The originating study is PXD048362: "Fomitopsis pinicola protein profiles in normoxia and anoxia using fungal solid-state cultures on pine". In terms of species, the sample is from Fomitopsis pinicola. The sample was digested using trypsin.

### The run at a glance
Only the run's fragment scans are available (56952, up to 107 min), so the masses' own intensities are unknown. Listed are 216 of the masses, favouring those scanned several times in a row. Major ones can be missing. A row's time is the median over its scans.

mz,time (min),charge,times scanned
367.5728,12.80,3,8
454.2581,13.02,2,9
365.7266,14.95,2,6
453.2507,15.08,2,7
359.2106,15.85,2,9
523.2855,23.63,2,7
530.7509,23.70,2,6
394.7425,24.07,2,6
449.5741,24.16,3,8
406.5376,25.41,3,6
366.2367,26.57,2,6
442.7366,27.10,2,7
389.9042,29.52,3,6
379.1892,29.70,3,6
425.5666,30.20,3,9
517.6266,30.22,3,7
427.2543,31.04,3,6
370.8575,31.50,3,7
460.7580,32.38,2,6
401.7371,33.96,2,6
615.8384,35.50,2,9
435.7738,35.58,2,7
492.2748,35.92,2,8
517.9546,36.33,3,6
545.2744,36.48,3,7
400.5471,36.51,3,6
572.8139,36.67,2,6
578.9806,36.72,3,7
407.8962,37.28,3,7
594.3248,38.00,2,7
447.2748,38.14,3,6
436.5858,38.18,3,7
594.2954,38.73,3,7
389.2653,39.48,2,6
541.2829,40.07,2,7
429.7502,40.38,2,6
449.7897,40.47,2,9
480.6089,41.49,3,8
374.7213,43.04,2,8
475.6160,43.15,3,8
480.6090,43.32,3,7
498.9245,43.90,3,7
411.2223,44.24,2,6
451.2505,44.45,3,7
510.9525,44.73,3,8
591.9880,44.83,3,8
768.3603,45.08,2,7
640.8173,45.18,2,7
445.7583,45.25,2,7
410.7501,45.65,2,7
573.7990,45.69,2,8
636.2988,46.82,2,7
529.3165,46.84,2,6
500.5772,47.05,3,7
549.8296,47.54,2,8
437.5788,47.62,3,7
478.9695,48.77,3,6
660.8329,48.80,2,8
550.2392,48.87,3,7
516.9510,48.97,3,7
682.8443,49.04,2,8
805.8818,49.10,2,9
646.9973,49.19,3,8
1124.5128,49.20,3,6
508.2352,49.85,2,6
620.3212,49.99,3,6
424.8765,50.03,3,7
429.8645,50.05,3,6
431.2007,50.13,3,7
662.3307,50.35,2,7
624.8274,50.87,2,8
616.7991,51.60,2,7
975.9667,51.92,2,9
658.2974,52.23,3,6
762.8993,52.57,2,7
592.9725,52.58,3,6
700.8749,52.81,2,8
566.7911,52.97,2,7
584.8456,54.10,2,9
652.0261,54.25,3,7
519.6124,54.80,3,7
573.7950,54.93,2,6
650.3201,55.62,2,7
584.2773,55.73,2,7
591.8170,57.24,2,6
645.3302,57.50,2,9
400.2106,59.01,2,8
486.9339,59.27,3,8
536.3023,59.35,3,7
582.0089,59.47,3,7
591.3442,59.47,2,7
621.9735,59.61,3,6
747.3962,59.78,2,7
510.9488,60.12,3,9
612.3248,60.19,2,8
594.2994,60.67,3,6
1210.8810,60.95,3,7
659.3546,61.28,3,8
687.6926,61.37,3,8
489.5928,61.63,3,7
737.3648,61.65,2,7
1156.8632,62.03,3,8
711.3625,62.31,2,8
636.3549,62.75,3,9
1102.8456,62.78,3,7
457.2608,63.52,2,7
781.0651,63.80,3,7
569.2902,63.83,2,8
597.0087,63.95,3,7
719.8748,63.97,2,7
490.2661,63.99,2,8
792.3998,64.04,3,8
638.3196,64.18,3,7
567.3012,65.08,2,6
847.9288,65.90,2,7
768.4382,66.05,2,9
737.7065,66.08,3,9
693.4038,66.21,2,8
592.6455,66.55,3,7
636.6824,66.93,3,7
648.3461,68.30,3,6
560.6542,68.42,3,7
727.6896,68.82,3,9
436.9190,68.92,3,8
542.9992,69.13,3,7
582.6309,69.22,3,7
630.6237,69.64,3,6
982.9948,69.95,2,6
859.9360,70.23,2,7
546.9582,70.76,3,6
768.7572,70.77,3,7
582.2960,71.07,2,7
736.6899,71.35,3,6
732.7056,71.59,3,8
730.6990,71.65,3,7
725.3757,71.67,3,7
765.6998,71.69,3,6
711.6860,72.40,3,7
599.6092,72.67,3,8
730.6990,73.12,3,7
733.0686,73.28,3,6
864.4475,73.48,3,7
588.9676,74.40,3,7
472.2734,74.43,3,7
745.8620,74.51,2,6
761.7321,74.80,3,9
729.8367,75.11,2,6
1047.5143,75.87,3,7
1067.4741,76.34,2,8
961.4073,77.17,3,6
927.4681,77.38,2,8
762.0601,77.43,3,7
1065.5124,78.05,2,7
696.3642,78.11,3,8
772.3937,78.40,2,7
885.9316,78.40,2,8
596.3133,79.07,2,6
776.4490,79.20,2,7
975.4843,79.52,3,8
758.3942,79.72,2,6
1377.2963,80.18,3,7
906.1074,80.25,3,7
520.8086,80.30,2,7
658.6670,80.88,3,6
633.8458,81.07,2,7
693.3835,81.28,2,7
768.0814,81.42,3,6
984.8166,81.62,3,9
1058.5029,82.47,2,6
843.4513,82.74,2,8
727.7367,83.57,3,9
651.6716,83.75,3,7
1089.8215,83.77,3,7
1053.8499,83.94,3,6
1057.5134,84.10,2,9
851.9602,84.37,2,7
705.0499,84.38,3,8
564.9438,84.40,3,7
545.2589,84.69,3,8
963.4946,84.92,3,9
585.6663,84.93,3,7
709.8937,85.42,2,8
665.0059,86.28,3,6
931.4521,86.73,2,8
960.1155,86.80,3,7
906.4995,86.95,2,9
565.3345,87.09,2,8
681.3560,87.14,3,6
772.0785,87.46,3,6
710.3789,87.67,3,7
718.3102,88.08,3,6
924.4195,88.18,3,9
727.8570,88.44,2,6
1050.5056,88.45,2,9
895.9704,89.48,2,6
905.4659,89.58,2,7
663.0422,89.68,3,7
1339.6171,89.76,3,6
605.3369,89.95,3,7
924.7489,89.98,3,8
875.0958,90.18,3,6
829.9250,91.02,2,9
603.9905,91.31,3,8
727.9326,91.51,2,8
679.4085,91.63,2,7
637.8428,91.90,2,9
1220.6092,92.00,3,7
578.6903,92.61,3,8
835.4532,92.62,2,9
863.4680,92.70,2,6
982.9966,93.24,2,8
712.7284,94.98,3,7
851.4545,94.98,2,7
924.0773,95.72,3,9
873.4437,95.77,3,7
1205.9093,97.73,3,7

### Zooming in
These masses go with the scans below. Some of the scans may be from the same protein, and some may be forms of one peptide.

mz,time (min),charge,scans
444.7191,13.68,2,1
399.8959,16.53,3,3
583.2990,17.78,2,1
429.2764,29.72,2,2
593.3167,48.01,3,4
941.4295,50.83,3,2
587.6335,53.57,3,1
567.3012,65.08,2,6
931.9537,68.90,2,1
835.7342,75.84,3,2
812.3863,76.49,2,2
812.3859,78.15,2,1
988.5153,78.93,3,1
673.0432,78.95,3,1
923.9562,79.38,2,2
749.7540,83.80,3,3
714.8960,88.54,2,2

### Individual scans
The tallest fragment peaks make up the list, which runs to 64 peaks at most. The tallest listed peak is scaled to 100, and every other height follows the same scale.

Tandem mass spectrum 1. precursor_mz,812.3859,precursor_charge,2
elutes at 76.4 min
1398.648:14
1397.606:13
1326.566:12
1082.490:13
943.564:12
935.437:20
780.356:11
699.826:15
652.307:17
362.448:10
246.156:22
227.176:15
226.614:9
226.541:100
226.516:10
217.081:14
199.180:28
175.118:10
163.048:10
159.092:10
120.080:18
Fragment ions: 175.118 y1 +R, 246.156 y2 +A, 1082.490 y9, 1326.566 y11 +DE, 1397.606 y12 +A, 227.176 b2 +IL, 199.180 a2, 159.092 W immonium
Shortlist:
* ILADEYGWDVTDAR | 90%
Protein: Elongation factor 2 (DAEQUDRAFT_15635, A0A165UIW9, Daedalea quercina)

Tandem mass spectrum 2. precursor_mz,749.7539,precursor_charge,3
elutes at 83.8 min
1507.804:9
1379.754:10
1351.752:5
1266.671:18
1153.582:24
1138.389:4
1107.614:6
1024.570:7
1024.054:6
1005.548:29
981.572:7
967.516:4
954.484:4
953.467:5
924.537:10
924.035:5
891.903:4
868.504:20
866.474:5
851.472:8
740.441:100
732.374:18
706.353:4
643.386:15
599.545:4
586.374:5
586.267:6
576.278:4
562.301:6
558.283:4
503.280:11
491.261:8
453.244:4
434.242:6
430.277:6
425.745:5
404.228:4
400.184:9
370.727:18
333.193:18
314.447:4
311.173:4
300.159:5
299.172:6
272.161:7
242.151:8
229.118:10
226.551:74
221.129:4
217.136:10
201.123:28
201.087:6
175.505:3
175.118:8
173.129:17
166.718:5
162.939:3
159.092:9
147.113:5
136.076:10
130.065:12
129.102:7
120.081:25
Fragment ions: 175.118 y1 +R, 430.277 y4 +AAL, 586.374 y6 +GV, 643.386 y7 +G, 740.441 y8 +P, 370.727 y8 2+, 868.504 y9 +Q, 981.572 y10 +L, 924.035 y18 2+, 1024.054 y20 2+ +AE, 201.123 b2 +SL, 272.161 b3 +A, 967.516 b9, 1153.582 b11 +GE, 1266.671 b12 +L, 1379.754 b13 +L, 1507.804 b14 +Q, 851.472 y9-NH3, 173.129 a2, 1351.752 a13, 201.087 int(AE), 242.151 int(LQ), 299.172 int(GVAA), 311.173 int(PGGV), 453.244 int(PGGVAA), 924.537 y18 2+ isotope
Shortlist:
* SLAEPDRVVGELLQPGGVAALR | 99%
Protein: Squalene monooxygenase (FOMPIDRAFT_1152955, S8EYN8, Fomitopsis schrenkii)

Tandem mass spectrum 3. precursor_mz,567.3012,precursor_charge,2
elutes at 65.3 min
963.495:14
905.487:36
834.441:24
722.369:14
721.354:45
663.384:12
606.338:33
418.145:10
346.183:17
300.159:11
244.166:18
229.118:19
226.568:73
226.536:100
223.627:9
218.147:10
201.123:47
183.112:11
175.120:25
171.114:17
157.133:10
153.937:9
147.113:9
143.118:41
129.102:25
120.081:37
Fragment ions: 175.120 y1 +R, 346.183 y3 +GN, 606.338 y5 +FI, 721.354 y6 +D, 834.441 y7 +L, 905.487 y8 +A, 229.118 b2 +EV, 300.159 b3 +A, 201.123 a2, 143.118 int(VA-CO), 171.114 int(VA), 120.081 F immonium
Shortlist:
* EVALDFIGNR | 99%
Protein: DNA-directed RNA polymerase subunit beta (FOMPIDRAFT_100215, S8EE63, Fomitopsis schrenkii)

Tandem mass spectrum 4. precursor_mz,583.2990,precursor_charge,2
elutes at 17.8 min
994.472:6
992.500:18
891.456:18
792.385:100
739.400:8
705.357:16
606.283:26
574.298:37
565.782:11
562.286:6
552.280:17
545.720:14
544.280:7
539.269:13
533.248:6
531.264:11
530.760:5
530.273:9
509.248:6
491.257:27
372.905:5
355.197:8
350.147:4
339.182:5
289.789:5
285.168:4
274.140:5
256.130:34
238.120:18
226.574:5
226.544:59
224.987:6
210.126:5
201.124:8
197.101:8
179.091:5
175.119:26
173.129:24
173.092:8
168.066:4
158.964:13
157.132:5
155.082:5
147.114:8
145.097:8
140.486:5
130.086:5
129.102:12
Fragment ions: 175.119 y1 +R, 491.257 y5, 606.283 y6 +D, 705.357 y7 +V, 792.385 y8 +S, 891.456 y9 +V, 992.500 y10 +T, 173.092 b2 +AT, 274.140 b3 +T, 155.082 b2-H2O, 256.130 b3-H2O, 355.197 b4-H2O, 145.097 a2, 173.129 int(TV-CO), 201.124 int(TV)
Shortlist:
* ATTVSVDSGATR picked at isotope +1 | 99%
Protein: endo-polygalacturonase (FOMPIDRAFT_87728, S8G0F9, Fomitopsis schrenkii)

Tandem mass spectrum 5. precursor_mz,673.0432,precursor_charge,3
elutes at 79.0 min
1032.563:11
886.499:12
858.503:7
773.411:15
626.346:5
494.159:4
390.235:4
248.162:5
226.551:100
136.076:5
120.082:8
Fragment ions: 248.162 y2 +TK, 1032.563 y9, 626.346 b5, 773.411 b6 +F, 886.499 b7 +I, 858.503 a7, 120.082 F immonium
Shortlist:
* VC[+57.0215]RPLFIVDDQSLLLTK | 90%
Protein: DNA-directed RNA polymerase subunit beta (FOMPIDRAFT_100215, S8EE63, Fomitopsis schrenkii)

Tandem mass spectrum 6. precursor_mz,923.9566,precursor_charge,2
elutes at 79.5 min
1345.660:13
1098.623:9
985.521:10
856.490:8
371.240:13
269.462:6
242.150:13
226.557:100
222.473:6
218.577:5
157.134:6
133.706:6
Fragment ions: 371.240 y3 +PVR, 856.490 y8, 985.521 y9 +E, 1098.623 y10 +L, 1345.660 y12 +SC[+57.0215], 242.150 b3 +ALG, 157.134 a2
Shortlist:
* ALGMESC[+57.0215]LEGIDSIPVR | 90%
Protein: Squalene monooxygenase (FOMPIDRAFT_1152955, S8EYN8, Fomitopsis schrenkii)

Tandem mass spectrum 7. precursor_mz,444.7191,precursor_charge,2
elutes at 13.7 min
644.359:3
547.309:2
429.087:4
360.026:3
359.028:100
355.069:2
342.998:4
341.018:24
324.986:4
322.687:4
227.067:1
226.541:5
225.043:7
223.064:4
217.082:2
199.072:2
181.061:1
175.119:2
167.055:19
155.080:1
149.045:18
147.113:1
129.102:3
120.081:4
Fragment ions: 147.113 y1 +K, 547.309 y5, 644.359 y6 +P, 322.687 y6 2+, 129.102 y1-H2O, 227.067 b2-H2O, 217.082 a2
Shortlist:
* EDPGTIEK | 90%
Protein: Small GTPase rac1p (FOMPIDRAFT_1022087, S8EI58, Fomitopsis schrenkii)

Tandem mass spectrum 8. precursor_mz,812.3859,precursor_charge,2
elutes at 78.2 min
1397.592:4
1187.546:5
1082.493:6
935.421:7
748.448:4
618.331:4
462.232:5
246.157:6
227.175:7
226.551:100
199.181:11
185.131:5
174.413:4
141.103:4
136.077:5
The same precursor as scan 1, but 2 min later. Shared peaks include that scan's b2, y2, y9 and y12.
Fragment ions: 246.157 y2 +AR, 462.232 y4 +TD, 1082.493 y9, 1397.592 y12 +ADE, 227.175 b2 +IL, 199.181 a2, 136.077 Y immonium
Shortlist:
* ILADEYGWDVTDAR | 90%
Protein: Elongation factor 2 (DAEQUDRAFT_15635, A0A165UIW9, Daedalea quercina)

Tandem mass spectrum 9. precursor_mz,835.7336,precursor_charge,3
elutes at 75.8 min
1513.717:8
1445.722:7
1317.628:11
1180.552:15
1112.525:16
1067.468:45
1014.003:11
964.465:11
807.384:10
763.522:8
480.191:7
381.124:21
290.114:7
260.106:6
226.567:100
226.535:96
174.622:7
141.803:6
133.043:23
Fragment ions: 1067.468 y9, 1180.552 y10 +I, 1317.628 y11 +H, 1513.717 y13 +PV, 381.124 b3 +GYC[+57.0215], 480.191 b4 +V, 807.384 b7 +VLD, 133.043 C(cam) immonium
Shortlist:
* GYC[+57.0215]VVLDGQPVHIPYPEGYEGR | 90%
Protein: Squalene monooxygenase (FOMPIDRAFT_1152955, S8EYN8, Fomitopsis schrenkii)

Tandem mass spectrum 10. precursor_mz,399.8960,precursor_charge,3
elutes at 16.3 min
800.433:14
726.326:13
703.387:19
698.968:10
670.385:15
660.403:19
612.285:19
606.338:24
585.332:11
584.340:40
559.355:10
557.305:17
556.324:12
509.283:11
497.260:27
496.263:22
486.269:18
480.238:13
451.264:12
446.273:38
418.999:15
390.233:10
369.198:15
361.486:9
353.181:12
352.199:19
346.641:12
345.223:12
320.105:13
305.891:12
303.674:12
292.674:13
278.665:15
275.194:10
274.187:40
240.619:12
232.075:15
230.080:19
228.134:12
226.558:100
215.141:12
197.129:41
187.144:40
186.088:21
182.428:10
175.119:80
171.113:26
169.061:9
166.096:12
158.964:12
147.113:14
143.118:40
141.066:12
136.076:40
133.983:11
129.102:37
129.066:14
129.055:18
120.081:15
Fragment ions: 147.113 y1 +K, 509.283 y4 +PQH, 606.338 y5 +P, 303.674 y5 2+, 703.387 y6 +P, 352.199 y6 2+, 800.433 y7 +P, 171.113 b2 +AV, 129.102 y1-H2O, 143.118 a2
Shortlist:
* AVLNPPPPQHK | 90%
Protein: Small GTPase rac1p (FOMPIDRAFT_1022087, S8EI58, Fomitopsis schrenkii)

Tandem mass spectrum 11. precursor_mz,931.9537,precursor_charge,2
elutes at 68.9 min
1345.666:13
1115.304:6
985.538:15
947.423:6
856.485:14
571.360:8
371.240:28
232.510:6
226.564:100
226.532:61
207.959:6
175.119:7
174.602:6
Against scan 6, the neutral mass is about 15.99 Da heavier. Recurring here: that scan's y3, y8, y9 and y12.
Fragment ions: 175.119 y1 +R, 371.240 y3 +PV, 571.360 y5 +SI, 856.485 y8 +GID, 985.538 y9 +E, 1345.666 y12 +SC[+57.0215]L
Shortlist:
* ALGM[+15.9949]ESC[+57.0215]LEGIDSIPVR | 90%
Protein: Squalene monooxygenase (FOMPIDRAFT_1152955, S8EYN8, Fomitopsis schrenkii)

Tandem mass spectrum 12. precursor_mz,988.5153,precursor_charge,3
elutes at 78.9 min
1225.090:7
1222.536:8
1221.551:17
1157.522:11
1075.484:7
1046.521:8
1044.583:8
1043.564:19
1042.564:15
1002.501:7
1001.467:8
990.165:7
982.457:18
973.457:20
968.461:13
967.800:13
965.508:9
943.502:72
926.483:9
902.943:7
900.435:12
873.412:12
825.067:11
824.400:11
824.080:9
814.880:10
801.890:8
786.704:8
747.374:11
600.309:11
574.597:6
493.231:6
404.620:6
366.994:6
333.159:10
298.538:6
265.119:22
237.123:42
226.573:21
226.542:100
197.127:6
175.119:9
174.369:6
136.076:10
Fragment ions: 175.119 y1 +R, 600.309 y5, 747.374 y6 +F, 943.502 y8 +PV, 1042.564 y9 +V, 333.159 b3 +FGQ, 965.508 b8, 926.483 y8-NH3, 1044.583 b9-H2O, 902.943 b17-H2O 2+, 1002.501 b19-NH3 2+, 136.076 Y immonium, 1043.564 y9 isotope
Shortlist:
* FGQIYLSRPTVTEADGSVVPVFPQEAR | 90%
Protein: DNA-directed RNA polymerase subunit beta (FOMPIDRAFT_100215, S8EE63, Fomitopsis schrenkii)

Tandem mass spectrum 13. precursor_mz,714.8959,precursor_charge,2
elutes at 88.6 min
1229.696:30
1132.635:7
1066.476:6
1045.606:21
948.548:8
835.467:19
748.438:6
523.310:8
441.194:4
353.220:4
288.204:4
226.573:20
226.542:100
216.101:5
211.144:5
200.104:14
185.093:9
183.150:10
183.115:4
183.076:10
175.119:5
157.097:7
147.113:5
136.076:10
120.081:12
Fragment ions: 175.119 y1 +R, 288.204 y2 +I, 748.438 y6, 835.467 y7 +S, 948.548 y8 +I, 1045.606 y9 +P, 523.310 y9 2+, 1132.635 y10 +S, 1229.696 y11 +P, 200.104 b2 +AQ, 183.076 b2-NH3, 157.097 int(PS-CO), 183.150 int(PI-CO), 185.093 int(PS), 211.144 int(PI), 120.081 F immonium
Shortlist:
* AQPSPISFLAEIR | 99%
Protein: DNA-directed RNA polymerase subunit beta (FOMPIDRAFT_100215, S8EE63, Fomitopsis schrenkii)

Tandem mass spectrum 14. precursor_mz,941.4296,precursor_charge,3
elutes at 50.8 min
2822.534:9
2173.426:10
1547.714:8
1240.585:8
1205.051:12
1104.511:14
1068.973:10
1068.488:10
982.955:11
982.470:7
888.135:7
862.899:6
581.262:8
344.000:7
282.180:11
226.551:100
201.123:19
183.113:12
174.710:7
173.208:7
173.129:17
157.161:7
Fragment ions: 1547.714 y15, 982.470 y19 2+, 1068.488 y21 2+ +GD, 201.123 b2 +VT, 183.113 b2-H2O, 282.180 b3-H2O, 173.129 a2
Shortlist:
* VTVDNSAGDTDSLGHNTDGFDVSASNVK | 60%
* none of these | 40%
Protein: endo-polygalacturonase (FOMPIDRAFT_87728, S8G0F9, Fomitopsis schrenkii), if the peptide is right

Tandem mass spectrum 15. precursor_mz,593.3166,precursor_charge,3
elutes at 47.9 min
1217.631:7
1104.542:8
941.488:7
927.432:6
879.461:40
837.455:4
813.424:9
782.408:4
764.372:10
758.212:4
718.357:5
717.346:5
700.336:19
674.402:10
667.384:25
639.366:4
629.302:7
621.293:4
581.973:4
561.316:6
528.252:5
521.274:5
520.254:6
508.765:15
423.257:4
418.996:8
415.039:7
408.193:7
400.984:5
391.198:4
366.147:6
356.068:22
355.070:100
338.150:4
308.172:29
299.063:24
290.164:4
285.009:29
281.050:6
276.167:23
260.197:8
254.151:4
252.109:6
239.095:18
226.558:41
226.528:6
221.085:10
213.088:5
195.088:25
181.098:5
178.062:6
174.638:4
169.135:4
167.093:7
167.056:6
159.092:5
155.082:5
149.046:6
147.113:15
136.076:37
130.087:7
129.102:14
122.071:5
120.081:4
Fragment ions: 276.167 y2 +TR, 391.198 y3 +D, 528.252 y4 +H, 629.302 y5 +T, 700.336 y6 +A, 813.424 y7 +I, 941.488 y8 +Q, 1104.542 y9 +Y, 1217.631 y10 +L, 195.088 b2 +GH, 252.109 b3 +G, 561.316 b6 +PVL, 674.402 b7 +L, 837.455 b8 +Y, 167.093 a2, 254.151 int(GPV), 136.076 Y immonium
Shortlist:
* GHGPVLLYQIATHDTR | 99%
Protein: Squalene monooxygenase (FOMPIDRAFT_1152955, S8EYN8, Fomitopsis schrenkii)

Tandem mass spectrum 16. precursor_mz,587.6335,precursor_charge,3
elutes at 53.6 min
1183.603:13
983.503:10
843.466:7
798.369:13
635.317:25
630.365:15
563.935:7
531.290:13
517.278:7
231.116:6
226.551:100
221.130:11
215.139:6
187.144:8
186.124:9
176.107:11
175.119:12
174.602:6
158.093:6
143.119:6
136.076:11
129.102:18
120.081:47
Fragment ions: 175.119 y1 +R, 635.317 y5, 798.369 y6 +Y, 983.503 y8 +GK, 1183.603 y10 +SL, 158.093 y1-NH3, 231.116 b2-H2O, 221.130 a2, 186.124 int(GK), 120.081 F immonium, 136.076 Y immonium
Shortlist:
* FTESISLGKYPEAYR | 90%
Protein: DUF1295-domain-containing protein (FOMPIDRAFT_73734, S8FH14, Fomitopsis schrenkii)

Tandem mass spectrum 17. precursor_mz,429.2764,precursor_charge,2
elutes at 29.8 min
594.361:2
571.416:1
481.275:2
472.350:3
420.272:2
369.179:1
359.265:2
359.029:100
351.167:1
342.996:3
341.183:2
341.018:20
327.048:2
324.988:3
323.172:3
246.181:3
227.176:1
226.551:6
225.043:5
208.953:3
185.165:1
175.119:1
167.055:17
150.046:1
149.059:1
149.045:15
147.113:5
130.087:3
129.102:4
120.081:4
Fragment ions: 147.113 y1 +K, 246.181 y2 +V, 359.265 y3 +L, 472.350 y4 +I, 571.416 y5 +V, 129.102 y1-H2O, 130.087 y1-NH3, 369.179 b4-NH3, 481.275 b5-H2O, 594.361 b6-H2O, 420.272 precursor-H2O 2+
Shortlist:
* QGTVILVK | 90%
Protein: Squalene monooxygenase (FOMPIDRAFT_1152955, S8EYN8, Fomitopsis schrenkii)

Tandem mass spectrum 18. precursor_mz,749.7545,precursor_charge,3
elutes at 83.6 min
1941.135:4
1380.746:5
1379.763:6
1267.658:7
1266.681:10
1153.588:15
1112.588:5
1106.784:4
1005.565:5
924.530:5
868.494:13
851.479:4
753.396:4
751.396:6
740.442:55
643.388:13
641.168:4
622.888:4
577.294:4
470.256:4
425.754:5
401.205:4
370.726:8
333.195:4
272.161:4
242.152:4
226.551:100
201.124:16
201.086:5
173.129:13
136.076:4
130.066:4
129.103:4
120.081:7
Same precursor as scan 2 and at about the same time. Shared peaks include scan 2's b3, b11, b12, b13, y7, y8, y8 2+ and y9.
Fragment ions: 643.388 y7, 740.442 y8 +P, 370.726 y8 2+, 868.494 y9 +Q, 201.124 b2 +SL, 272.161 b3 +A, 401.205 b4 +E, 1153.588 b11, 577.294 b11 2+, 1266.681 b12 +L, 1379.763 b13 +L, 851.479 y9-NH3, 173.129 a2, 201.086 int(AE), 242.152 int(LQ)
Shortlist:
* SLAEPDRVVGELLQPGGVAALR | 90%
Protein: Squalene monooxygenase (FOMPIDRAFT_1152955, S8EYN8, Fomitopsis schrenkii)

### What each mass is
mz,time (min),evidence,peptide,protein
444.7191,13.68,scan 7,EDPGTIEK,Small GTPase rac1p (S8EI58)
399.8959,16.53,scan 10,AVLNPPPPQHK,Small GTPase rac1p (S8EI58)
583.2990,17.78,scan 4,ATTVSVDSGATR picked at isotope +1,endo-polygalacturonase (S8G0F9)
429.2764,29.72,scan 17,QGTVILVK,Squalene monooxygenase (S8EYN8)
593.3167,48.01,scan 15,GHGPVLLYQIATHDTR,Squalene monooxygenase (S8EYN8)
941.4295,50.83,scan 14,VTVDNSAGDTDSLGHNTDGFDVSASNVK (uncertain),"endo-polygalacturonase (S8G0F9), if the peptide is right"
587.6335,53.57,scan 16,FTESISLGKYPEAYR,DUF1295-domain-containing protein (S8FH14)
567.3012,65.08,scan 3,EVALDFIGNR,DNA-directed RNA polymerase subunit beta (S8EE63)
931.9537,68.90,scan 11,ALGM[+15.9949]ESC[+57.0215]LEGIDSIPVR,Squalene monooxygenase (S8EYN8)
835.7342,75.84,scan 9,GYC[+57.0215]VVLDGQPVHIPYPEGYEGR,Squalene monooxygenase (S8EYN8)
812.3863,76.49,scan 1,ILADEYGWDVTDAR,Elongation factor 2 (A0A165UIW9)
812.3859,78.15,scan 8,ILADEYGWDVTDAR,Elongation factor 2 (A0A165UIW9)
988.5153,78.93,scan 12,FGQIYLSRPTVTEADGSVVPVFPQEAR,DNA-directed RNA polymerase subunit beta (S8EE63)
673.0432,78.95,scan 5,VC[+57.0215]RPLFIVDDQSLLLTK,DNA-directed RNA polymerase subunit beta (S8EE63)
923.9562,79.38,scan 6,ALGMESC[+57.0215]LEGIDSIPVR,Squalene monooxygenase (S8EYN8)
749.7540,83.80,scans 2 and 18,SLAEPDRVVGELLQPGGVAALR,Squalene monooxygenase (S8EYN8)
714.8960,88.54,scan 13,AQPSPISFLAEIR,DNA-directed RNA polymerase subunit beta (S8EE63)

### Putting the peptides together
- Scans 2, 6, 9, 11, 15, 17 and 18: 5 peptides of Squalene monooxygenase (FOMPIDRAFT_1152955, S8EYN8, Fomitopsis schrenkii). These scans cover residues 41-101 and 210-233 of its 478 residues.
- Scans 3, 5, 12 and 13: 4 peptides of DNA-directed RNA polymerase subunit beta (FOMPIDRAFT_100215, S8EE63, Fomitopsis schrenkii). These scans cover residues 100-126, 238-250, 339-348 and 643-659 of its 1227 residues.
- Scans 7 and 10: 2 peptides of Small GTPase rac1p (FOMPIDRAFT_1022087, S8EI58, Fomitopsis schrenkii). These scans cover residues 121-128 and 175-185 of its 196 residues.